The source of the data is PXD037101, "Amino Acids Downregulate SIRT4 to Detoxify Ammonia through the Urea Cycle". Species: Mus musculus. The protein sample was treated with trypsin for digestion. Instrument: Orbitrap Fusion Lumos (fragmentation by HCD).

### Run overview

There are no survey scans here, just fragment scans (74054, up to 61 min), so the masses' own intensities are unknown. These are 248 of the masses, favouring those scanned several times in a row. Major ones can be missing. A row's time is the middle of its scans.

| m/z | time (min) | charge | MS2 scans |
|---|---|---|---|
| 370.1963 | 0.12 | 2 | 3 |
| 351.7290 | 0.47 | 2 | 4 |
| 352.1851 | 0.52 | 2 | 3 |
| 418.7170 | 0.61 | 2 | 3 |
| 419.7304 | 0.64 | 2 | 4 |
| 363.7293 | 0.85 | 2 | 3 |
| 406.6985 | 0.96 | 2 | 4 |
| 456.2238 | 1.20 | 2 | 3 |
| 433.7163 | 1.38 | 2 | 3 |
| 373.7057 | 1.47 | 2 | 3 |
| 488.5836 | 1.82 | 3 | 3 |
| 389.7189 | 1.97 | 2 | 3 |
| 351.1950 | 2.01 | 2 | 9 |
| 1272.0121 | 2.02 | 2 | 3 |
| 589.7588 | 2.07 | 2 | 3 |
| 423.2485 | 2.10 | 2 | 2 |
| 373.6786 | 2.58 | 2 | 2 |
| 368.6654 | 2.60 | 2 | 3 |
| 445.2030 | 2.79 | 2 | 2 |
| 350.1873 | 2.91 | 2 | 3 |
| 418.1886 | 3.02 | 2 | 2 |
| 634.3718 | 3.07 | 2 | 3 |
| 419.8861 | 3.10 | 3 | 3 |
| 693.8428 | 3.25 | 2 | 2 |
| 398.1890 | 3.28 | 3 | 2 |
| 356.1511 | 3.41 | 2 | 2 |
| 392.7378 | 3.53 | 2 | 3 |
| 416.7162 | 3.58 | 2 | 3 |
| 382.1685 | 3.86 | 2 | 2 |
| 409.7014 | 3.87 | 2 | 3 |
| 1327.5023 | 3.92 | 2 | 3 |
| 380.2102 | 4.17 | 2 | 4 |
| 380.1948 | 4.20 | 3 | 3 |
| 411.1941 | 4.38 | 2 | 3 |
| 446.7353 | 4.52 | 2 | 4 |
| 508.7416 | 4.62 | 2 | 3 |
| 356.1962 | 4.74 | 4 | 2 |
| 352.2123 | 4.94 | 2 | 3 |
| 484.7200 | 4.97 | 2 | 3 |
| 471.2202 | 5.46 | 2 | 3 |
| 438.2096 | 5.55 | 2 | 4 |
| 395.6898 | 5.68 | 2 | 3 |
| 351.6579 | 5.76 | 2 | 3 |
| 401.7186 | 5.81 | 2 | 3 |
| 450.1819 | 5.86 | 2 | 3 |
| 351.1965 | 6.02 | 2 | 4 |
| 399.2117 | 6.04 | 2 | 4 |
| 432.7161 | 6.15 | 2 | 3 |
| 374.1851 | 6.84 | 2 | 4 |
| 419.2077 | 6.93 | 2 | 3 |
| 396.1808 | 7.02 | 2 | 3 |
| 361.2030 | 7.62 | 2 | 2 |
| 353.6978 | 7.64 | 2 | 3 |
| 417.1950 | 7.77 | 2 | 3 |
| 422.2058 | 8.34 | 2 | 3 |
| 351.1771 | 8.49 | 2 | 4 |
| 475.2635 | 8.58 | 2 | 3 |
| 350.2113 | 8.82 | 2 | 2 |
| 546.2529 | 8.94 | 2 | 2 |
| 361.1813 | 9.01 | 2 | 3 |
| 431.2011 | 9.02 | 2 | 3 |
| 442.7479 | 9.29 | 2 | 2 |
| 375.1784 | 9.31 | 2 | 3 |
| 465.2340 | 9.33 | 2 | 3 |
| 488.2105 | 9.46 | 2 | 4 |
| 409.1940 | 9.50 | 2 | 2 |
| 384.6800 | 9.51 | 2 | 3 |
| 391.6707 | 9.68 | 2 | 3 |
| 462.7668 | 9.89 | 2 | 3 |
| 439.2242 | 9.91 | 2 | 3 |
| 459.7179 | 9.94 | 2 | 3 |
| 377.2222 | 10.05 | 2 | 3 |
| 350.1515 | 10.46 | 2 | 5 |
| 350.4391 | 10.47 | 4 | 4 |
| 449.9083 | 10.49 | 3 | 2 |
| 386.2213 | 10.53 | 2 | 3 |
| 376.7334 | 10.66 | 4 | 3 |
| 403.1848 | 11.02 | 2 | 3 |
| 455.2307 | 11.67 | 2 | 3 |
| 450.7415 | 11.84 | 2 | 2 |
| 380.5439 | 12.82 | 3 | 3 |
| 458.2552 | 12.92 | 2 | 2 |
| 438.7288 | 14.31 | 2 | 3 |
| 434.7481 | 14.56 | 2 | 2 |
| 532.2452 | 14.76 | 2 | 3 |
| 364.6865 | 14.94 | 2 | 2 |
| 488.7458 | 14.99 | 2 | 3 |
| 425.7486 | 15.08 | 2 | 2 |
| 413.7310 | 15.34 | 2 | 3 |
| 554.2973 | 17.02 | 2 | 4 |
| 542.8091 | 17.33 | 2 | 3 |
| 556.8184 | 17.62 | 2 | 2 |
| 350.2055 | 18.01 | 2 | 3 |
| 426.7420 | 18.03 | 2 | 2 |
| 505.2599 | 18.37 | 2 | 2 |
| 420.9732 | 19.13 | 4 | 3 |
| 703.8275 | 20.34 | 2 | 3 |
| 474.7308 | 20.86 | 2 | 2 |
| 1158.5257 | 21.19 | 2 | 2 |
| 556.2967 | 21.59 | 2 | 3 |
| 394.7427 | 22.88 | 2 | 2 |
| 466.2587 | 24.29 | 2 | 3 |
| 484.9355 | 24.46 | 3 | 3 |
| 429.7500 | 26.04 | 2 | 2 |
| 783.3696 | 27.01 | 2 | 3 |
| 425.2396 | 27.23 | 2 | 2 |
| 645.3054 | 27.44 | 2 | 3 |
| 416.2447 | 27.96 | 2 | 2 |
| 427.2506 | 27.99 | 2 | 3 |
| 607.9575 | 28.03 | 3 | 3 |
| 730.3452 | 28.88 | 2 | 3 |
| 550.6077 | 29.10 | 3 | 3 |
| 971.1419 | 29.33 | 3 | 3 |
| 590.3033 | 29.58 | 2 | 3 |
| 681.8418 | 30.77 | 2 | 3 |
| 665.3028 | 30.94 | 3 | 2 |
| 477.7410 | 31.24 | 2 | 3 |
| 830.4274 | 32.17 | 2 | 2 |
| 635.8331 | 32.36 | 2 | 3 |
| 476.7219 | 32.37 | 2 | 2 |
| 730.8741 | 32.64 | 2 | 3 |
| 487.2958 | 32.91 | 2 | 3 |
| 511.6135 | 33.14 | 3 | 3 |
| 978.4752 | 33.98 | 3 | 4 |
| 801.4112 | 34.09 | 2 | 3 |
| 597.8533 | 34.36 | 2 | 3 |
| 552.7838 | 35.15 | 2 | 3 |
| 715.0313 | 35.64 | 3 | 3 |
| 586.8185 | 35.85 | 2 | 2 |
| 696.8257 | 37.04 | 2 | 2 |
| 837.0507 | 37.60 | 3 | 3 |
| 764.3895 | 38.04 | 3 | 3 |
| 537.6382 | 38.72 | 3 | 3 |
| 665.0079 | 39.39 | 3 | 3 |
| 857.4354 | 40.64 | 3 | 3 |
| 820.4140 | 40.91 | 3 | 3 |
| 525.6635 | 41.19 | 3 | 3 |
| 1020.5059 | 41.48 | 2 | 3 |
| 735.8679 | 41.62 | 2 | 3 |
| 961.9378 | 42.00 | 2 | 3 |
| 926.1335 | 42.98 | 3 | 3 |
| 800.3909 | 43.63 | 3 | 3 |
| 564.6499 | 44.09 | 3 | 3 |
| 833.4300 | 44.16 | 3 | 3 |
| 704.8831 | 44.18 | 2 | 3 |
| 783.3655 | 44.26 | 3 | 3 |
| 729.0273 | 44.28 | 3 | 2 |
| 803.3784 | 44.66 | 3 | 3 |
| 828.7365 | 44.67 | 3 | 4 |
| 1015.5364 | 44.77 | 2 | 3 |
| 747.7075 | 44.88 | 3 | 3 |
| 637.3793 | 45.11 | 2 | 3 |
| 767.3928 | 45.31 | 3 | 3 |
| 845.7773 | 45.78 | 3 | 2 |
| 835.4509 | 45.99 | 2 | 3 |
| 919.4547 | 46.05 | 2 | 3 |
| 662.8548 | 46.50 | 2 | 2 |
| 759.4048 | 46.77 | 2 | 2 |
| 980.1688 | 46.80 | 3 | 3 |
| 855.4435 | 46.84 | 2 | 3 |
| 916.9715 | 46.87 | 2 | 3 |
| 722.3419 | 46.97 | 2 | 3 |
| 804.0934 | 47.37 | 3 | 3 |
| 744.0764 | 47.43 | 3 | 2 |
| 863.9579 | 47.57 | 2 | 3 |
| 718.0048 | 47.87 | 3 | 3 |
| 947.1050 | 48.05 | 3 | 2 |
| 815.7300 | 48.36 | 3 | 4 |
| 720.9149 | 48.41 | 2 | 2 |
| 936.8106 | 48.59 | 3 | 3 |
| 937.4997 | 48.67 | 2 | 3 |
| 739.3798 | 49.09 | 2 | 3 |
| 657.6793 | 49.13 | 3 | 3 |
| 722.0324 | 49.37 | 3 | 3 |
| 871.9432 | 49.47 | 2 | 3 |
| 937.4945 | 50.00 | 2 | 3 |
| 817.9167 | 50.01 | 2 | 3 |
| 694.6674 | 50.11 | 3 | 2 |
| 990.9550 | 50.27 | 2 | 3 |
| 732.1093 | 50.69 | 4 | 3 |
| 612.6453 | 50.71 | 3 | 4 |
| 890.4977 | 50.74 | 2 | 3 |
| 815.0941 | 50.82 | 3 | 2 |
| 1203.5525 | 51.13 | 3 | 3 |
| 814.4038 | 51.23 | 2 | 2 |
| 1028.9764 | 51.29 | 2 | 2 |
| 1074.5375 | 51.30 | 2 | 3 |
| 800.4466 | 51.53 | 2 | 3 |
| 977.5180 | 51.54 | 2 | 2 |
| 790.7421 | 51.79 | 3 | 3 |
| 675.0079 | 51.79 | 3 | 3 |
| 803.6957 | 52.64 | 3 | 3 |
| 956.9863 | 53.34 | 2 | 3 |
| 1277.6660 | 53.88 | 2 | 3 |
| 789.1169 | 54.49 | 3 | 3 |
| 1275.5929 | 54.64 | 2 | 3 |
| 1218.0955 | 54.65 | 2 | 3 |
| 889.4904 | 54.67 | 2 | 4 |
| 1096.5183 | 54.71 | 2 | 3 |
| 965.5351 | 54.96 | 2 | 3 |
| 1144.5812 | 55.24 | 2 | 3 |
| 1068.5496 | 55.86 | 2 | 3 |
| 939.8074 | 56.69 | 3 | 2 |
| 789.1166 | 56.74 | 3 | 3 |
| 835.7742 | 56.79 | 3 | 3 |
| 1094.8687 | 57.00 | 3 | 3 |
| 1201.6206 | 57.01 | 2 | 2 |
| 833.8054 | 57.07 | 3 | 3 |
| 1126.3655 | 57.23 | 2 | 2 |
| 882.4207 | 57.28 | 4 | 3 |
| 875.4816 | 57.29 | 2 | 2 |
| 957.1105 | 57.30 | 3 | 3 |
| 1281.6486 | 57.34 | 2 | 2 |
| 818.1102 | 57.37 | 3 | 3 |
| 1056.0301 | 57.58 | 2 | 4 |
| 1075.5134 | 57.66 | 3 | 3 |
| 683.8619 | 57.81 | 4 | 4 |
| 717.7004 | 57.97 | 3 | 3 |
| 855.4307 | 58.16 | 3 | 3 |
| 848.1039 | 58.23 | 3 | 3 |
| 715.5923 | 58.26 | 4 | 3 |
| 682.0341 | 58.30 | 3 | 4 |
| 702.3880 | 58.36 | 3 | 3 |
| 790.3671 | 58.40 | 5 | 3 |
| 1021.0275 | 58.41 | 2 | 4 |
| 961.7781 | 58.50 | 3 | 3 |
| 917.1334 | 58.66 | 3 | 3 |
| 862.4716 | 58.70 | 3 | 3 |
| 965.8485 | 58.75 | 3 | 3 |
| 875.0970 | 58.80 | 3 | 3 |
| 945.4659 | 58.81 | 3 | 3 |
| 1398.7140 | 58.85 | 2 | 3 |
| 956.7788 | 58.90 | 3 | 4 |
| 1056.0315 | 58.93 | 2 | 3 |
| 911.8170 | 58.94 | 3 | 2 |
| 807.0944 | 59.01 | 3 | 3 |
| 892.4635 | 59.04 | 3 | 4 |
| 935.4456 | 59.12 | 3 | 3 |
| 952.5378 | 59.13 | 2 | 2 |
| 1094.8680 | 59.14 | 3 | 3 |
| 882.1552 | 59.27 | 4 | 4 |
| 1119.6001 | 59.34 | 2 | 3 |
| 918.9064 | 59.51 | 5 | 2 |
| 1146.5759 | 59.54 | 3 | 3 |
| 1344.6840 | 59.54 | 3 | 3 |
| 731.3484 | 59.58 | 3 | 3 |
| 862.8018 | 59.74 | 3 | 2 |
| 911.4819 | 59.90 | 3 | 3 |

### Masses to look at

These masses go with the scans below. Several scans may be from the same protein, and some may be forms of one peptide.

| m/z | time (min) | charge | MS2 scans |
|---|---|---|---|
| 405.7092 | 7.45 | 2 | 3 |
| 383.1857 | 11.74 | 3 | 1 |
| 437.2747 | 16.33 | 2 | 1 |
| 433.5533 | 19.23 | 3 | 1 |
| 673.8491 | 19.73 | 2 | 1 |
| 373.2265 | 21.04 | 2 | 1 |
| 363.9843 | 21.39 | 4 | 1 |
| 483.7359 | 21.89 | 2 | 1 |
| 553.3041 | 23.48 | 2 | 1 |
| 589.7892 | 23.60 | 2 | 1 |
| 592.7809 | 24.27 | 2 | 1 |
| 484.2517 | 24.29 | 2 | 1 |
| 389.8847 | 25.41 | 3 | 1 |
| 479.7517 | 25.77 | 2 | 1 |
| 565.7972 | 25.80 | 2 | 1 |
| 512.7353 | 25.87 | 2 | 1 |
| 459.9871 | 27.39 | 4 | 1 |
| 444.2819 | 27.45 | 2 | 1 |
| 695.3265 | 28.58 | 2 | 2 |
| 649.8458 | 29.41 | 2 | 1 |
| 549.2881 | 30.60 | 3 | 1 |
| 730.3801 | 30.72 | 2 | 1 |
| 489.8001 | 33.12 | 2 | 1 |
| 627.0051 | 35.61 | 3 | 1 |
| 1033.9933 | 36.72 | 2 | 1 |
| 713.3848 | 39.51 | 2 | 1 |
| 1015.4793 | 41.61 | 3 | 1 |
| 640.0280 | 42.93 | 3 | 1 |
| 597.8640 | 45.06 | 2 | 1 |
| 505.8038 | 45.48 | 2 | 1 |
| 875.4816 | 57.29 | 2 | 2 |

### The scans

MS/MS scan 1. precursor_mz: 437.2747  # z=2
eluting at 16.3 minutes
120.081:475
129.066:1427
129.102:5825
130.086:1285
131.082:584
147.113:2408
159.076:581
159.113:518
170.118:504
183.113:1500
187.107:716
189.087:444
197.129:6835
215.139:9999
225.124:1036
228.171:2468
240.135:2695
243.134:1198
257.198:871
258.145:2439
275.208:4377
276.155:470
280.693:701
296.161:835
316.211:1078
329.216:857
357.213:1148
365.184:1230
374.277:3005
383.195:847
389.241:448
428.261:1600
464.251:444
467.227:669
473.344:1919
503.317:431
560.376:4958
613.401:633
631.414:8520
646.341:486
Fragment ions: 147.11: y1, 275.21: y2, 374.28: y3, 473.34: y4, 560.38: y5, 280.69: y5++, 631.41: y6, 316.21: y6++, 243.13: b2, 129.10: y1-H2O, 130.09: y1-NH3, 257.20: y2-H2O, 613.40: y6-H2O, 225.12: b2-H2O, 296.16: b3-H2O, 383.20: b4-H2O, 215.14: a2, 131.08: AS-CO internal, 159.08: AS internal, 159.11: SV-CO internal, 187.11: SV internal, 228.17: VK internal, 240.14: ASV-H2O internal, 258.15: ASV internal, 357.21: ASVV internal
Top hit: EIASVVKK - 99%

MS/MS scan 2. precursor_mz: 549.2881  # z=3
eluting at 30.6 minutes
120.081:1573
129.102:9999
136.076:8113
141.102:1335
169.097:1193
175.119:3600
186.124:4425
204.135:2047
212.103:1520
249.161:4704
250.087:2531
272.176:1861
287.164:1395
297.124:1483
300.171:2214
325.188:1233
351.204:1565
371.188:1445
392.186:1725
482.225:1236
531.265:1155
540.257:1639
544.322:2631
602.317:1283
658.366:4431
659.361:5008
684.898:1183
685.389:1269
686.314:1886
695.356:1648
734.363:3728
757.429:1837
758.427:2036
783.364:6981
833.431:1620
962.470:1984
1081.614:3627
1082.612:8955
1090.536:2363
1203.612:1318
Fragment ions: 175.12: y1, 734.36: y6, 833.43: y7, 962.47: y8, 1090.54: y9, 1203.61: y10, 602.32: y10++, 695.36: y11++, 120.08: b2-H2O++
Top hit: KQWLQEVK(cam)GMADR - 65% / KQWLQEVKGM(cam)ADR - 5%

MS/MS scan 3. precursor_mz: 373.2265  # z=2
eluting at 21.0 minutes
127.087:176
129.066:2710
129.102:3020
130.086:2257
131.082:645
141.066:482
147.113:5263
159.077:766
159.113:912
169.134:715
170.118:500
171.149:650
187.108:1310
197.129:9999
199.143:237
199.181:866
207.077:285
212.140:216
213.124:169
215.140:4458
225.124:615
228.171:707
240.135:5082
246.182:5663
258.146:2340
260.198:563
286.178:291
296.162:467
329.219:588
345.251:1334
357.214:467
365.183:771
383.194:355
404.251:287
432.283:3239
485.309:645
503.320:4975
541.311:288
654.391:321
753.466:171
Against scan 1, the neutral mass is about 128.10 Da lighter. Recurring here: scan 1's y1. Moved by the same mass: that scan's y3 to 246.18 (y2 here), y4 to 345.25 (y3 here), y5 to 432.28 (y4 here), y6 to 503.32 (y5 here).
Fragment ions: 147.11: y1, 246.18: y2, 345.25: y3, 432.28: y4, 503.32: y5, 129.10: y1-H2O, 130.09: y1-NH3, 228.17: y2-H2O, 485.31: y5-H2O, 225.12: b2-H2O, 296.16: b3-H2O, 383.19: b4-H2O, 215.14: a2, 286.18: a3, 131.08: AS-CO internal, 141.07: AS-H2O internal, 159.08: AS internal, 159.11: SV-CO internal, 171.15: VV-CO internal, 187.11: SV internal, 199.14: VV internal, 240.14: ASV-H2O internal, 258.15: ASV internal, 357.21: ASVV internal
Top hit: EIASVVK - 99%

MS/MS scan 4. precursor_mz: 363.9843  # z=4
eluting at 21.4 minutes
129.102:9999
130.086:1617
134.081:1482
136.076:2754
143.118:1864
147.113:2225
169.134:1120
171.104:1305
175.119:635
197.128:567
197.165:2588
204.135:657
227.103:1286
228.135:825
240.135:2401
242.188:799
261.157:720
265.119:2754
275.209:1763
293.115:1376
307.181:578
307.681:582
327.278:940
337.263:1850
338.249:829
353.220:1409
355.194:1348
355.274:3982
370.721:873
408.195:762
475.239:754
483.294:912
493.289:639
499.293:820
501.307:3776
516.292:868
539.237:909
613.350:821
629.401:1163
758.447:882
Fragment ions: 147.11: y1, 275.21: y2, 501.31: y4, 629.40: y5, 758.45: y6, 493.29: y9++, 242.19: b2, 355.27: b3, 129.10: y1-H2O, 130.09: y1-NH3, 483.29: y4-H2O, 370.72: y6-H2O++, 337.26: b3-H2O, 338.25: b3-NH3, 169.13: b3-H2O++, 327.28: a3, 228.14: LGG internal
Top hit: KLILGGLEKPEKK - 99%

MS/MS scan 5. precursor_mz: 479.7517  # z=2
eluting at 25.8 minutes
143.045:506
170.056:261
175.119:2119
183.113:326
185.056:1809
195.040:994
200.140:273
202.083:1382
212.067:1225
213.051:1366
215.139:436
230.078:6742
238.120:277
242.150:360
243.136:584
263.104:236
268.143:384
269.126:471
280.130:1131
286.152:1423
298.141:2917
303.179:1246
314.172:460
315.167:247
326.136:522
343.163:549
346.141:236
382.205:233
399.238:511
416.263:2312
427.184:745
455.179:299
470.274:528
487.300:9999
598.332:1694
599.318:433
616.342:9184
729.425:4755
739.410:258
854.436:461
Fragment ions: 175.12: y1, 303.18: y2, 416.26: y3, 487.30: y4, 616.34: y5, 729.43: y6, 230.08: b2, 343.16: b3, 286.15: y2-NH3, 399.24: y3-NH3, 470.27: y4-NH3, 598.33: y5-H2O, 599.32: y5-NH3, 212.07: b2-H2O, 213.05: b2-NH3, 326.14: b3-NH3, 455.18: b4-NH3, 202.08: a2, 315.17: a3, 215.14: LE-CO internal, 242.15: LQ internal, 243.14: LE internal, 314.17: LEA internal
Top hit: DNLEALQR - 99%

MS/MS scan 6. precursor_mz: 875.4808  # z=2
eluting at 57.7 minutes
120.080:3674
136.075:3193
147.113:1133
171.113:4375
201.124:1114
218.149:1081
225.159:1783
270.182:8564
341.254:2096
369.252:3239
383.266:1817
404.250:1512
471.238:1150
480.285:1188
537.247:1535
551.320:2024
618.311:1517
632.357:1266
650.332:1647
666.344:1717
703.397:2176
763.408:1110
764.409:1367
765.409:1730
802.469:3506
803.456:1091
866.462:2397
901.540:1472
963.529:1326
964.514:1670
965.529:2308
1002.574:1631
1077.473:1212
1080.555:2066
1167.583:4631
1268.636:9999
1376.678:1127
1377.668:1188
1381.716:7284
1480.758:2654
Fragment ions: 147.11: y1, 480.29: y4, 551.32: y5, 666.34: y6, 765.41: y7, 866.46: y8, 965.53: y9, 1080.56: y10, 1167.58: y11, 1268.64: y12, 1381.72: y13, 171.11: b2, 270.18: b3, 369.25: b4, 341.25: a4, 201.12: VT internal, 383.27: AVVI internal, 120.08: immonium F
Top hit: VAVVITSDVTVDASFVK - 90%
Probable co-eluting peptide: SVFHFMGTSTFSEYTVVADISVAK, charge 3, m/z 875.10; its peaks: 218.15: y2, 404.25: y4, 471.24: b4, 632.36: y6, 703.40: y7, 802.47: y8, 901.54: y9

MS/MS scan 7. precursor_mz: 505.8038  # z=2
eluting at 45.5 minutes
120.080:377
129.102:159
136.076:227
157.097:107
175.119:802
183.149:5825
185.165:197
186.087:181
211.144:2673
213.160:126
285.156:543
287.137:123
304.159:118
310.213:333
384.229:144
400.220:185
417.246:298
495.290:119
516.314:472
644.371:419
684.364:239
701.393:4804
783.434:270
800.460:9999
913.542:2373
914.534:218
Fragment ions: 175.12: y1, 304.16: y2, 417.25: y3, 516.31: y4, 644.37: y5, 701.39: y6, 800.46: y7, 913.54: y8, 211.14: b2, 310.21: b3, 495.29: b5, 287.14: y2-NH3, 400.22: y3-NH3, 684.36: y6-NH3, 783.43: y7-NH3, 183.15: a2, 129.10: VG-CO internal, 157.10: VG internal, 185.17: IV-CO internal, 186.09: GQ internal, 213.16: IV internal, 285.16: VGQ internal
Top hit: PIVGQVLER - 99%

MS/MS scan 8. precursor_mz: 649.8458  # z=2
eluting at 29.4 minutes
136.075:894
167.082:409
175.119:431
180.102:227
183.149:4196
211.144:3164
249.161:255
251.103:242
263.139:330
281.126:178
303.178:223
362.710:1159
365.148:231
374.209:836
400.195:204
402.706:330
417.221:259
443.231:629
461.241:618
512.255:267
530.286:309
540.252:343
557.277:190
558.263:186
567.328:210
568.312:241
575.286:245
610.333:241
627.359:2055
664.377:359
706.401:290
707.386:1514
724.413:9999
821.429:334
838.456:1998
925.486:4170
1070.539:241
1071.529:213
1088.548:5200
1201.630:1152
Fragment ions: 175.12: y1, 303.18: y3, 417.22: y4, 627.36: y6, 724.41: y7, 362.71: y7++, 838.46: y8, 925.49: y9, 1088.55: y10, 1201.63: y11, 211.14: b2, 374.21: b3, 461.24: b4, 575.29: b5, 400.20: y4-NH3, 610.33: y6-NH3, 707.39: y7-NH3, 821.43: y8-NH3, 1070.54: y10-H2O, 1071.53: y10-NH3, 443.23: b4-H2O, 557.28: b5-H2O, 558.26: b5-NH3, 183.15: a2, 251.10: YS internal, 365.15: YSN internal, 136.08: immonium Y
Top hit: PLYSNPPLNGAR - 99%

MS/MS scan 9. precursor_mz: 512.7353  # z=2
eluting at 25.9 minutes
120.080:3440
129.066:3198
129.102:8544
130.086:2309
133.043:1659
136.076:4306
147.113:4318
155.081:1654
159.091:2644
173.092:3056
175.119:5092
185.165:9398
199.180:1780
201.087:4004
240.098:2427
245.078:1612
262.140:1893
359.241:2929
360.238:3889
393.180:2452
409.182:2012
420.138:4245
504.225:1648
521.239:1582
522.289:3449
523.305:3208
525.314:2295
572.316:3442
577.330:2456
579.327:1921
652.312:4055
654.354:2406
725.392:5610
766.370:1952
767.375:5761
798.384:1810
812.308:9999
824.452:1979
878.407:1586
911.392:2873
Fragment ions: 147.11: y1, 262.14: y2, 393.18: y3, 521.24: y4, 812.31: y6, 504.23: b4, 129.10: y1-H2O, 130.09: y1-NH3, 185.17: a2, 420.14: C(cam)MQ internal, 133.04: immonium C(cam)
Top hit: LVC(cam)MQMDK - 99%

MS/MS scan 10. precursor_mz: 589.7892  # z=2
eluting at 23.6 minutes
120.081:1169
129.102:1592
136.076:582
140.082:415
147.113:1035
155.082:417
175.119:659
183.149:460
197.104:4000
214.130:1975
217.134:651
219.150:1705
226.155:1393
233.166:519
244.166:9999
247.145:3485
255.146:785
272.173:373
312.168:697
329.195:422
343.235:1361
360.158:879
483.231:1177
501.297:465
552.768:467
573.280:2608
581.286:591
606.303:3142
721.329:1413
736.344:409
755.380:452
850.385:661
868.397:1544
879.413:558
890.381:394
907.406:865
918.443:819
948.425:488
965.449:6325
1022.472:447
Fragment ions: 175.12: y1, 272.17: y2, 329.20: y3, 606.30: y5, 721.33: y6, 868.40: y7, 965.45: y8, 483.23: y8++, 214.13: b2, 573.28: b5, 736.34: b6, 850.39: b7, 907.41: b8, 255.15: y2-NH3, 312.17: y3-NH3, 948.43: y8-NH3, 552.77: y9-NH3++, 197.10: b2-NH3, 360.16: b6-NH3++, 890.38: b8-NH3, 879.41: a8, 581.29: parent-NH3++, 155.08: GP internal, 120.08: immonium F, 136.08: immonium Y
Top hit: GRPFDYNGPR - 99%

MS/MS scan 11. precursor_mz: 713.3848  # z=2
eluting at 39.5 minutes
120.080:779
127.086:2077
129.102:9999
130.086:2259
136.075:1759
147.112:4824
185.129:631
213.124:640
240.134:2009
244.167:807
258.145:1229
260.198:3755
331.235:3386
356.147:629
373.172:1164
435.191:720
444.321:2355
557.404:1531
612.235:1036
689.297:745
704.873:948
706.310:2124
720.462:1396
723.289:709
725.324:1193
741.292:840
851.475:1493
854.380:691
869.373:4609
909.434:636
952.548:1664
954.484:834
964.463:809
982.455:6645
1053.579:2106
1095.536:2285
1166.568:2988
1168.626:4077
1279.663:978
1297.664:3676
Fragment ions: 147.11: y1, 260.20: y2, 331.24: y3, 444.32: y4, 557.40: y5, 720.46: y6, 952.55: y8, 1168.63: y10, 1297.66: y11, 258.15: b2, 373.17: b3, 706.31: b6, 869.37: b7, 435.19: b7++, 982.46: b8, 1095.54: b9, 1166.57: b10, 1279.66: b11, 129.10: y1-H2O, 130.09: y1-NH3, 240.13: b2-H2O, 356.15: b3-NH3, 704.87: parent-NH3++, 185.13: LA internal, 136.08: immonium Y
Top hit: KEDTTMYLLALK - 99%

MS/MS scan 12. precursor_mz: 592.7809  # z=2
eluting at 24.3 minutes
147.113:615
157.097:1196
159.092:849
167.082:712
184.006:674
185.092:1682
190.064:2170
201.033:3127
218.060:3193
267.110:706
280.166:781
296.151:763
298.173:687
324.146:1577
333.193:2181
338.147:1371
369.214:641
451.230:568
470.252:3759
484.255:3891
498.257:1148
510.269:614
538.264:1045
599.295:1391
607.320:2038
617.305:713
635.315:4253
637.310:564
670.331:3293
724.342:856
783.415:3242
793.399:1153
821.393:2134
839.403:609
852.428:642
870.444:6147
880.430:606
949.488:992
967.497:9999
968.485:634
Fragment ions: 147.11: y1, 333.19: y2, 470.25: y3, 599.30: y4, 670.33: y5, 783.42: y6, 870.44: y7, 967.50: y8, 484.26: y8++, 218.06: b2, 949.49: y8-H2O, 190.06: a2, 157.10: PS-CO internal, 167.08: PS-H2O internal, 185.09: PS internal, 267.11: EH internal, 296.15: HW-CO internal, 324.15: HW internal, 338.15: AEH internal, 369.21: PSLA internal, 451.23: LAEH internal, 498.26: PSLAE internal, 635.32: PSLAEH internal, 159.09: immonium W
Top hit: GC(cam)PSLAEHWK - 99%

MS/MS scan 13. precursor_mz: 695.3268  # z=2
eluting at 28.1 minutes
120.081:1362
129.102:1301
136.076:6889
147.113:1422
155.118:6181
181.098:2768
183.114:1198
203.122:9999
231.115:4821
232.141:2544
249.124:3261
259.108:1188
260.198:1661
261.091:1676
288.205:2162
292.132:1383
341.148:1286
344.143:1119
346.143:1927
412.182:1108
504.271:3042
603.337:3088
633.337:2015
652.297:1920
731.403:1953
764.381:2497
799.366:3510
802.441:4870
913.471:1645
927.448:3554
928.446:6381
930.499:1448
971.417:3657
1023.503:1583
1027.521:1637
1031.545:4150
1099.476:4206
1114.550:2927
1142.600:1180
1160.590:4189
Fragment ions: 232.14: y2, 633.34: y5, 764.38: y6, 927.45: y7, 259.11: b2-H2O, 346.14: b3-H2O, 249.12: a2, 120.08: immonium F, 136.08: immonium Y
Top hit: EFSVYMTK(cam)DGR - 35%

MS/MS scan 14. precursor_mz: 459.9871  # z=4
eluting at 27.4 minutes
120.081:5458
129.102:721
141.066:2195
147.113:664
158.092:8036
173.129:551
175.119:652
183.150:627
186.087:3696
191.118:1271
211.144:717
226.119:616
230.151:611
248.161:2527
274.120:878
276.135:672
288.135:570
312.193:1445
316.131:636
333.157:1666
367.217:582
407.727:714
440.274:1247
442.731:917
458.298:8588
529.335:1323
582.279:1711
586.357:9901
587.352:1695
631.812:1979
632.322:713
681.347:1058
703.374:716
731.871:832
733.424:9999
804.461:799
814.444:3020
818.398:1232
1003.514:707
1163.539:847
Fragment ions: 175.12: y1, 703.37: y6, 818.40: y7, 1003.51: y8, 1163.54: y9, 582.28: y9++, 631.81: y10++, 681.35: y11++, 731.87: y12++, 158.09: y1-NH3, 129.10: a2, 276.14: GAF internal, 120.08: immonium F
Top hit: VGAFTVVC(cam)K(cam)DAEEAKR - 90%

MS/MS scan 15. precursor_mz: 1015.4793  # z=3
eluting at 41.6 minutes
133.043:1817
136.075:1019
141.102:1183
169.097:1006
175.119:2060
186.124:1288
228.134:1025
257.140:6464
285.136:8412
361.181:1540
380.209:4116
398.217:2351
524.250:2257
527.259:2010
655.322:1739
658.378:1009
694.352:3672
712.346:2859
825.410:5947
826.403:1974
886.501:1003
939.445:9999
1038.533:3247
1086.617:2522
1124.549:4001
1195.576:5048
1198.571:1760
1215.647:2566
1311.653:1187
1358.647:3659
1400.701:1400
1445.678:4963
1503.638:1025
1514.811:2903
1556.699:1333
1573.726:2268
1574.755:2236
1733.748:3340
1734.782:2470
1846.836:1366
Fragment ions: 175.12: y1, 361.18: y3, 524.25: y4, 694.35: y6, 939.45: y8, 1124.55: y9, 1195.58: y10, 1358.65: y11, 1445.68: y12, 1573.73: y13, 1733.75: y14, 1846.84: y15, 285.14: b2, 398.22: b3, 527.26: b4, 655.32: b5, 712.35: b6, 825.41: b7, 1038.53: b9, 1198.57: b10, 1311.65: b11, 1556.70: y13-NH3, 380.21: b3-H2O, 257.14: a2, 228.13: IN internal, 133.04: immonium C(cam), 136.08: immonium Y
Top hit: HFIEQGINVC(cam)LC(cam)QSYAK(cam)NMGLYGER - 90%

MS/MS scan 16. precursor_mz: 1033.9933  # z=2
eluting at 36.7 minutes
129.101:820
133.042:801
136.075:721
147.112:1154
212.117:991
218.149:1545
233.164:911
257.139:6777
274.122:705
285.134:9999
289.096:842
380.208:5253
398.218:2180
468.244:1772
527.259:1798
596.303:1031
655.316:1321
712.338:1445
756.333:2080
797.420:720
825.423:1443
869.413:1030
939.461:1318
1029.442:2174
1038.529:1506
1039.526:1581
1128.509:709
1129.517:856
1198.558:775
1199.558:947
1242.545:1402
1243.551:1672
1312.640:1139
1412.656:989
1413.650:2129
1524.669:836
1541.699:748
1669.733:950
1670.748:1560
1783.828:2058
Relative to scan 15, this peptide measures about 977.44 Da lighter. Shared peaks include scan 15's b2, b3, b4, b5, b6, b7, b9 and b10. Shifted by that mass: that scan's y12 to 468.24 (y4 here).
Fragment ions: 147.11: y1, 218.15: y2, 468.24: y4, 596.30: y5, 756.33: y6, 869.41: y7, 1029.44: y8, 1128.51: y9, 1242.55: y10, 1412.66: y12, 285.13: b2, 398.22: b3, 527.26: b4, 655.32: b5, 712.34: b6, 825.42: b7, 939.46: b8, 1038.53: b9, 1198.56: b10, 129.10: y1-H2O, 380.21: b3-H2O, 1669.73: b14-NH3, 257.14: a2, 274.12: C(cam)L internal, 289.10: C(cam)Q internal, 133.04: immonium C(cam), 136.08: immonium Y, 1039.53: b9 isotope, 1129.52: y9 isotope, 1199.56: b10 isotope, 1243.55: y10 isotope, 1670.75: b14-NH3 isotope
Top hit: HFIEQGINVC(cam)LC(cam)QSYAK - 99%

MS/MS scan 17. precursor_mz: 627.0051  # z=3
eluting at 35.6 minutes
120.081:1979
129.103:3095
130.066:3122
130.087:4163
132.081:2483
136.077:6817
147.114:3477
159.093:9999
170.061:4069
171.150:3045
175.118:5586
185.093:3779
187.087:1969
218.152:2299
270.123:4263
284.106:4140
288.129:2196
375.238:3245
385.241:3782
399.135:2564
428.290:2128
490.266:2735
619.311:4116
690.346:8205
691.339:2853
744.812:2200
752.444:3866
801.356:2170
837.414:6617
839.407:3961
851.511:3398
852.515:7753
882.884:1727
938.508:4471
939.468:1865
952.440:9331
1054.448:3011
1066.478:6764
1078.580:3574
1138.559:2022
Fragment ions: 147.11: y1, 839.41: y7, 1138.56: y9, 129.10: y1-H2O, 130.09: y1-NH3, 185.09: b2-H2O, 136.08: immonium Y
Top hit: TTAAAVILK(cam)NPSYMDVK - 40%

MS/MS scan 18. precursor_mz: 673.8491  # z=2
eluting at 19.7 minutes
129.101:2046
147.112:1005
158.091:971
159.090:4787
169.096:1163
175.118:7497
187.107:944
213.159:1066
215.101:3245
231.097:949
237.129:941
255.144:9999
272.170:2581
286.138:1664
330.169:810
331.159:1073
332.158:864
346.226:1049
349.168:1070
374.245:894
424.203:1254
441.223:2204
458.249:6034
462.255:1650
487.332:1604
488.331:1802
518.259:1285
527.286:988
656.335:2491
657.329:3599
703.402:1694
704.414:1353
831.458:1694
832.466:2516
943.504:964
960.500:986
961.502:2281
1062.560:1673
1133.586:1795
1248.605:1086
Fragment ions: 175.12: y1, 374.25: y3, 487.33: y4, 703.40: y6, 831.46: y7, 960.50: y8, 215.10: b2, 286.14: b3, 158.09: y1-NH3, 187.11: a2
Top hit: VDATEQTDLAKR - 99%

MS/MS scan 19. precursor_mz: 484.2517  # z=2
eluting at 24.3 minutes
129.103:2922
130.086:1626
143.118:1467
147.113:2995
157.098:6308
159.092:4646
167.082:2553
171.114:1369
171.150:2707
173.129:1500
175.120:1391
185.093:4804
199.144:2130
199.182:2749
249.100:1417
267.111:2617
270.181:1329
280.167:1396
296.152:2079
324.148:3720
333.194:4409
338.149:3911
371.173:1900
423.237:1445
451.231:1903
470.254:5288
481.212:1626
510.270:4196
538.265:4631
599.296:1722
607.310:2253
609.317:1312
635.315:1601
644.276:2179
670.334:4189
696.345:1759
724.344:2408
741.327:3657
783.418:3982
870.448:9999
Against scan 12, the neutral mass is about 217.06 Da lighter. Shared peaks include that scan's y1, y2, y3, y4, y5, y6 and y7.
Fragment ions: 147.11: y1, 333.19: y2, 470.25: y3, 599.30: y4, 670.33: y5, 783.42: y6, 870.45: y7, 185.09: b2, 635.32: b6, 129.10: y1-H2O, 130.09: y1-NH3, 167.08: b2-H2O, 280.17: b3-H2O, 157.10: a2, 270.18: a3, 249.10: EH-H2O internal, 267.11: EH internal, 296.15: HW-CO internal, 324.15: HW internal, 338.15: AEH internal, 451.23: LAEH internal, 159.09: immonium W
Top hit: PSLAEHWK - 99%

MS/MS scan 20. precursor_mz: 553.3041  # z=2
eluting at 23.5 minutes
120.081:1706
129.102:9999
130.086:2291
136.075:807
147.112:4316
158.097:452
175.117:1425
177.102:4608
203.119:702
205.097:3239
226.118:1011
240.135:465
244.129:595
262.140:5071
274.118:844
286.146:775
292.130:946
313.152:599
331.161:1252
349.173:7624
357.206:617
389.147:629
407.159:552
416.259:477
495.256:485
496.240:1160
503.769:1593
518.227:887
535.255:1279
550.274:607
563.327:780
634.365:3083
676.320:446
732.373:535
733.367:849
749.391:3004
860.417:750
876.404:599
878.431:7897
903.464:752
Fragment ions: 175.12: y1, 416.26: y3, 563.33: y4, 634.37: y5, 749.39: y6, 878.43: y7, 503.77: y8++, 286.15: y2-NH3, 732.37: y6-NH3, 860.42: y7-H2O, 495.26: y8-NH3++, 120.08: immonium F
Top hit: VKEDAFLQR - 99%

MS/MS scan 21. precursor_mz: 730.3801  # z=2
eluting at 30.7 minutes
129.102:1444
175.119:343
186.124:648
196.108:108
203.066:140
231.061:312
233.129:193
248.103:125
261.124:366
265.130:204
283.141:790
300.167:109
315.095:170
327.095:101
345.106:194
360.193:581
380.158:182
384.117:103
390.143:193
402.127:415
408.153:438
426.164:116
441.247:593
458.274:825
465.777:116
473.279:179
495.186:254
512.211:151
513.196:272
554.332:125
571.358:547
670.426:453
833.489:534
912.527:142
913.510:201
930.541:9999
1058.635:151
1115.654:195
Fragment ions: 175.12: y1, 458.27: y4, 571.36: y5, 670.43: y6, 833.49: y7, 930.54: y8, 465.78: y8++, 1058.64: y9, 1115.65: y10, 231.06: b2, 345.11: b3, 402.13: b4, 441.25: y4-NH3, 554.33: y5-NH3, 912.53: y8-H2O, 913.51: y8-NH3, 327.10: b3-H2O, 384.12: b4-H2O, 512.21: b5-H2O, 513.20: b5-NH3, 203.07: a2, 186.12: GK internal, 233.13: PY-CO internal, 261.12: PY internal, 300.17: NGK internal, 360.19: PYV internal, 473.28: PYVL internal
Top hit: DDNGKPYVLPSVR - 99%

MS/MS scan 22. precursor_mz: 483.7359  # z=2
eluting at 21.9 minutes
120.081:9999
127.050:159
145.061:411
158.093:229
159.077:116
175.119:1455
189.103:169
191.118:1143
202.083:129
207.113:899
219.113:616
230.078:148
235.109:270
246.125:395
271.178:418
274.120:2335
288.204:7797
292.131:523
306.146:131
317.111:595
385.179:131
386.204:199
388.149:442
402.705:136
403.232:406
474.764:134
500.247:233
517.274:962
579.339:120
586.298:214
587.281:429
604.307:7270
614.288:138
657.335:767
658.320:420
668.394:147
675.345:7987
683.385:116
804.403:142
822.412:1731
Fragment ions: 175.12: y1, 288.20: y2, 403.23: y3, 517.27: y4, 604.31: y5, 675.35: y6, 822.41: y7, 145.06: b2, 292.13: b3, 158.09: y1-NH3, 271.18: y2-NH3, 386.20: y3-NH3, 500.25: y4-NH3, 586.30: y5-H2O, 587.28: y5-NH3, 657.34: y6-H2O, 658.32: y6-NH3, 804.40: y7-H2O, 402.71: y7-H2O++, 127.05: b2-H2O, 274.12: b3-H2O, 159.08: AS internal, 191.12: FA-CO internal, 202.08: SN internal, 207.11: SF-CO internal, 219.11: FA internal, 230.08: ND internal, 235.11: SF internal, 306.15: SFA internal, 317.11: SND internal, 388.15: ASND internal, 120.08: immonium F
Top hit: GSFASNDIR - 99%

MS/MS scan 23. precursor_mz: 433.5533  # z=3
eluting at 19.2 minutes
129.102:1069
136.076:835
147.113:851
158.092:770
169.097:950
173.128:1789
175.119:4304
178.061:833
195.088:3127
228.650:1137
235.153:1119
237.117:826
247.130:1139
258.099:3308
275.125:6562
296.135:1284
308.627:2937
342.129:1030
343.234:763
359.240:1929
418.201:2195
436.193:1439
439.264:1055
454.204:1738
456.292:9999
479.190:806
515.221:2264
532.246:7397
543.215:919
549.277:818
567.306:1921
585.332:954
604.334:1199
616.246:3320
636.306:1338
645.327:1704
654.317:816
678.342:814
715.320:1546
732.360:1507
Fragment ions: 175.12: y1, 418.20: y3, 532.25: y4, 645.33: y5, 732.36: y6, 195.09: b2, 296.14: b3, 454.20: b5, 654.32: b7, 158.09: y1-NH3, 515.22: y4-NH3, 436.19: b5-H2O, 549.28: b6-H2O, 636.31: b7-H2O
Top hit: GHTTGLSLNNER - 99%
Probable co-eluting peptide: HHPEDVEPALR, charge 3, m/z 433.89; its peaks: 275.13: b2, 359.24: y3, 456.29: y4, 585.33: y5, 616.25: b5

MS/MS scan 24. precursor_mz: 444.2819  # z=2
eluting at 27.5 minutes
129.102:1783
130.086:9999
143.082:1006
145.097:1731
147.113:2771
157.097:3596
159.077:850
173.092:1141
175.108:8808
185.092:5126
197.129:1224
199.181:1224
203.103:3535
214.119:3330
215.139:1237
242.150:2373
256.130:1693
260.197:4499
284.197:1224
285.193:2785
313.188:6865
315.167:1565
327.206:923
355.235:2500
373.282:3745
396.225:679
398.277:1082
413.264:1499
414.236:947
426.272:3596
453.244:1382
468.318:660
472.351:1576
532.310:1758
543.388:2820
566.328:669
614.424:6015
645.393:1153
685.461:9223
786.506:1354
Fragment ions: 147.11: y1, 260.20: y2, 373.28: y3, 472.35: y4, 543.39: y5, 614.42: y6, 685.46: y7, 786.51: y8, 203.10: b2, 129.10: y1-H2O, 130.09: y1-NH3, 185.09: b2-H2O, 256.13: b3-H2O, 175.11: a2, 143.08: AA internal, 145.10: TA-CO internal, 173.09: TA internal, 214.12: AAA internal, 242.15: AAV internal, 284.20: AVI internal, 313.19: AAAV internal, 315.17: TAAA internal, 355.24: AAVI internal
Top hit: TTAAAVILK - 99%

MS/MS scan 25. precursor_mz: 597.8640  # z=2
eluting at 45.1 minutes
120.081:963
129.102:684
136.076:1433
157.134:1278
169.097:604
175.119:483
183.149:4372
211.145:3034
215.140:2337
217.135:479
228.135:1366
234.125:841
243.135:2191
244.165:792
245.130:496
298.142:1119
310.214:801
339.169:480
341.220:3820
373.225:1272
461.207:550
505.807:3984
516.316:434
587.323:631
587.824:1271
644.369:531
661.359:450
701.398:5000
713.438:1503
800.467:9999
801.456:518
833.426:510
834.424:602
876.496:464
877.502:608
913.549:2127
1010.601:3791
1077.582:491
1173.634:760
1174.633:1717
Compared with scan 7, the neutral mass is about 184.12 Da heavier. Shared peaks include scan 7's y1, y4, y5, y6, y7 and y8.
Fragment ions: 175.12: y1, 516.32: y4, 644.37: y5, 701.40: y6, 800.47: y7, 913.55: y8, 1010.60: y9, 505.81: y9++, 157.13: a2, 183.15: IP-CO internal, 211.15: IP internal, 228.14: QV internal, 310.21: PIV internal
Top hit: AIPIVGQVLER - 99%
Probable co-eluting peptide: IEINFPAEYPFKPPK, charge 3, m/z 597.32; its peaks: 243.14: b2, 244.17: y2, 341.22: y3, 713.44: y6, 876.50: y7, 1173.63: y10

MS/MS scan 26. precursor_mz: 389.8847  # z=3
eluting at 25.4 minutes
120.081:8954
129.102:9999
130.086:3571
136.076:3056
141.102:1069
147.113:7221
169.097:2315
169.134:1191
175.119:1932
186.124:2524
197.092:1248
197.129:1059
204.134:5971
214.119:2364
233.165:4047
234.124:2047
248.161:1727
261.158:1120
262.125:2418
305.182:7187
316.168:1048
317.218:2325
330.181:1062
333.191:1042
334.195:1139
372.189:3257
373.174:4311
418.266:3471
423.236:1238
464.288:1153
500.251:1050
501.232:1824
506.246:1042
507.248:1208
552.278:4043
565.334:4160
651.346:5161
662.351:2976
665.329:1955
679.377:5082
Fragment ions: nothing assigned
Top hit: no reliable match

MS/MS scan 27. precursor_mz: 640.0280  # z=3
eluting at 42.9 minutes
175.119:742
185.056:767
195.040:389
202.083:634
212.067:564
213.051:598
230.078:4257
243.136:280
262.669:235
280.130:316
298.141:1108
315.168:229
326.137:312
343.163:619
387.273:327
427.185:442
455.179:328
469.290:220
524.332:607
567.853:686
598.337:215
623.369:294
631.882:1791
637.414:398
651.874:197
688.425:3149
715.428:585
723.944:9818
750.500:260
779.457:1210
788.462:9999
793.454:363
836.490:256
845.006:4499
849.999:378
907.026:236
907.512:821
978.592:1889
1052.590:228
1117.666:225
Against scan 5, this peptide measures about 959.57 Da heavier. Recurring here: scan 5's b2, b3 and y1.
Fragment ions: 175.12: y1, 387.27: y3, 524.33: y4, 262.67: y4++, 637.41: y5, 750.50: y6, 978.59: y8, 567.85: y9++, 631.88: y10++, 688.43: y11++, 723.94: y12++, 788.46: y13++, 845.01: y14++, 230.08: b2, 343.16: b3, 1117.67: y9-NH3, 623.37: y10-NH3++, 715.43: y12-NH3++, 779.46: y13-H2O++, 836.49: y14-NH3++, 212.07: b2-H2O, 213.05: b2-NH3, 326.14: b3-NH3, 455.18: b4-NH3, 202.08: a2, 315.17: a3, 243.14: LE internal, 469.29: ALQR internal
Top hit: DNLEALQRPMLLHLVR - 99%

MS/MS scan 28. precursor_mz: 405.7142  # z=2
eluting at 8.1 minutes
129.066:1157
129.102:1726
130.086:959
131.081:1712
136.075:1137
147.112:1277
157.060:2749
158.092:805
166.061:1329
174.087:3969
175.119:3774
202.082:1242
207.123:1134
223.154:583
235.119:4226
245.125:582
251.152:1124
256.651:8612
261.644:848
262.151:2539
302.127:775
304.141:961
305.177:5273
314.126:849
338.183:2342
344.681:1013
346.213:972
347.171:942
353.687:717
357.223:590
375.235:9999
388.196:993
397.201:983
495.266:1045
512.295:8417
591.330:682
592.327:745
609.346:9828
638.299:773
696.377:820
Fragment ions: 175.12: y1, 262.15: y2, 375.24: y3, 512.30: y4, 256.65: y4++, 609.35: y5, 305.18: y5++, 696.38: y6, 202.08: b2, 158.09: y1-NH3, 245.13: y2-NH3, 357.22: y3-H2O, 495.27: y4-NH3, 174.09: a2, 397.20: parent-NH3++, 207.12: PH-CO internal, 223.15: HL-CO internal, 235.12: PH internal, 251.15: HL internal, 338.18: HLS internal
Top hit: NSPHLSR - 99%

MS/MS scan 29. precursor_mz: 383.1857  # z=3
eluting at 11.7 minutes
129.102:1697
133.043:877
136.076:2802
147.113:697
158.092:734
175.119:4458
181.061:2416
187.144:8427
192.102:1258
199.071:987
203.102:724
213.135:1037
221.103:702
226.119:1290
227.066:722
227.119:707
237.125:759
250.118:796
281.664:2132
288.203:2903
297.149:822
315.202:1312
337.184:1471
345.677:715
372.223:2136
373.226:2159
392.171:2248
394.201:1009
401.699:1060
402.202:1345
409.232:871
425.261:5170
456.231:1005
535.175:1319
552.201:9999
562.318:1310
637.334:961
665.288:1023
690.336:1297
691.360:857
Fragment ions: 175.12: y1, 425.26: y3, 213.14: y3++, 562.32: y4, 281.66: y4++, 158.09: y1-NH3
Top hit: M(ox)ETHAHLHR - 85%

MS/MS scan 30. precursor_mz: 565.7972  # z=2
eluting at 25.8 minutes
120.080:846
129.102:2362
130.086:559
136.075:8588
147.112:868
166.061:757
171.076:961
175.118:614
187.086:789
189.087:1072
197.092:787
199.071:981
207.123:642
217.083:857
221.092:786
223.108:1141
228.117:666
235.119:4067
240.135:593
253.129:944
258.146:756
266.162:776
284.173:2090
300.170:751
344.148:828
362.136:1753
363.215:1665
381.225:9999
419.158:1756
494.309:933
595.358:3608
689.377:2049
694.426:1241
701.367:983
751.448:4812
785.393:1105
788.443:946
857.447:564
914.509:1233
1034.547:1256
Fragment ions: 147.11: y1, 284.17: y2, 381.23: y3, 494.31: y4, 595.36: y5, 694.43: y6, 751.45: y7, 914.51: y8, 217.08: b2, 129.10: y1-H2O, 130.09: y1-NH3, 266.16: y2-H2O, 363.22: y3-H2O, 199.07: b2-H2O, 362.14: b3-H2O, 419.16: b4-H2O, 189.09: a2, 207.12: PH-CO internal, 221.09: YG internal, 235.12: PH internal, 240.14: GVT-H2O internal, 258.15: GVT internal, 136.08: immonium Y
Top hit: ESYGVTLPHK - 99%

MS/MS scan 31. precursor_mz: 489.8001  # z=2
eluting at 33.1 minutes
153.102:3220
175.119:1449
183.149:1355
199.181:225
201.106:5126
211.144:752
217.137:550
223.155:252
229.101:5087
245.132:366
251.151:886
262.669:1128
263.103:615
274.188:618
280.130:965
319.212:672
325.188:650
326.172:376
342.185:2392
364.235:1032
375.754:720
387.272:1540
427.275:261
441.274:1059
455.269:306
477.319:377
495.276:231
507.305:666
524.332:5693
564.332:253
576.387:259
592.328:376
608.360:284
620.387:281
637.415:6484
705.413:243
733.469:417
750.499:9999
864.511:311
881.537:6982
Against scan 27, this peptide measures about 939.48 Da lighter. Shared peaks include that scan's y1, y3, y4, y4++, y5 and y6.
Fragment ions: 175.12: y1, 274.19: y2, 387.27: y3, 524.33: y4, 262.67: y4++, 637.42: y5, 319.21: y5++, 750.50: y6, 375.75: y6++, 881.54: y7, 441.27: y7++, 229.10: b2, 342.19: b3, 455.27: b4, 592.33: b5, 705.41: b6, 507.31: y4-NH3, 620.39: y5-NH3, 733.47: y6-NH3, 864.51: y7-NH3, 201.11: a2, 427.28: a4, 564.33: a5, 217.14: ML-CO internal, 223.16: LH-CO internal, 245.13: ML internal, 251.15: LH internal, 364.24: LLH internal, 477.32: LLHL internal, 495.28: MLLH internal
Top hit: PMLLHLVR - 99%

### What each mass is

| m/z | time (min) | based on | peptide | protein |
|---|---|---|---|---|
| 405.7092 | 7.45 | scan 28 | NSPHLSR | Hip1r |
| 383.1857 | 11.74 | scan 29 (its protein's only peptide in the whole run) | M(ox)ETHAHLHR | Gne (rests on one peptide) |
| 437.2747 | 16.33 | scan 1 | EIASVVKK | Got2 |
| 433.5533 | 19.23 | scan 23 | GHTTGLSLNNER | Mttp |
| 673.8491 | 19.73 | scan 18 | VDATEQTDLAKR | Pdia4 |
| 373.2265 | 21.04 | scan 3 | EIASVVK | Got2 |
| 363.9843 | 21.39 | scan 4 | KLILGGLEKPEKK | Mttp |
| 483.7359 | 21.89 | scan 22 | GSFASNDIR | Mttp |
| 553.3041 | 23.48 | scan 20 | VKEDAFLQR | Egfr |
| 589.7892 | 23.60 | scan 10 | GRPFDYNGPR | Pdia4 |
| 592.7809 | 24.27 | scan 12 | GC(cam)PSLAEHWK | Mttp |
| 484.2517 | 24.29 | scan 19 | PSLAEHWK | Mttp |
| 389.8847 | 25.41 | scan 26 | unknown | - |
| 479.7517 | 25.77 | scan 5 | DNLEALQR | Mttp |
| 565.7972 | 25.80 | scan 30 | ESYGVTLPHK | Ociad1 |
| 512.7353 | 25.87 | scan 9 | LVC(cam)MQMDK | Mttp |
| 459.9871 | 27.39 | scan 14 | VGAFTVVC(cam)K(cam)DAEEAKR | Got2 |
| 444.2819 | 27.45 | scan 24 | TTAAAVILK | Mttp |
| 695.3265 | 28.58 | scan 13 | EFSVYMTK(cam)DGR (only a guess) | Got2, if the peptide is right |
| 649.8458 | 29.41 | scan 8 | PLYSNPPLNGAR | Got2 |
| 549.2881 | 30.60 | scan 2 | KQWLQEVK(cam)GMADR (uncertain) | Got2, if the peptide is right |
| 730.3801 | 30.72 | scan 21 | DDNGKPYVLPSVR | Got2 |
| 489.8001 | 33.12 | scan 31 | PMLLHLVR | Mttp |
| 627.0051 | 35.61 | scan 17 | TTAAAVILK(cam)NPSYMDVK (only a guess) | Mttp, if the peptide is right |
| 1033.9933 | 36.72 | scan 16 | HFIEQGINVC(cam)LC(cam)QSYAK | Got2 |
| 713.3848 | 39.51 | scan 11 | KEDTTMYLLALK | Mttp |
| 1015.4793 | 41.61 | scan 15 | HFIEQGINVC(cam)LC(cam)QSYAK(cam)NMGLYGER | Got2 |
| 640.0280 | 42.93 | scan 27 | DNLEALQRPMLLHLVR | Mttp |
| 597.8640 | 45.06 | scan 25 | AIPIVGQVLER | Mttp |
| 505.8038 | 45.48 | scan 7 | PIVGQVLER | Mttp |
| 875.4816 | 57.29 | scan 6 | VAVVITSDVTVDASFVK | Mttp |

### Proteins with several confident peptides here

- Scans 1, 3, 8, 14, 15, 16 and 21: 7 peptides of Aspartate aminotransferase, mitochondrial (Got2, P05202). These scans cover residues 69-81, 228-235, 263-303 and 314-325 of its 430 residues. Scans 2 and 13 may belong here too.
- Scans 4, 5, 6, 7, 9, 11, 12, 19, 22, 23, 24, 25, 27 and 31: 14 peptides of Microsomal triglyceride transfer protein large subunit (Mttp, O08601). These scans cover residues 21-32, 114-129, 286-296, 300-309, 417-425, 455-478, 541-549, 781-797 and 824-831 of its 894 residues. Scan 17 may belong here too.
- Scans 10 and 18: 2 peptides of Protein disulfide-isomerase A4 (Pdia4, P08003). These scans cover residues 228-239 and 254-263 of its 638 residues.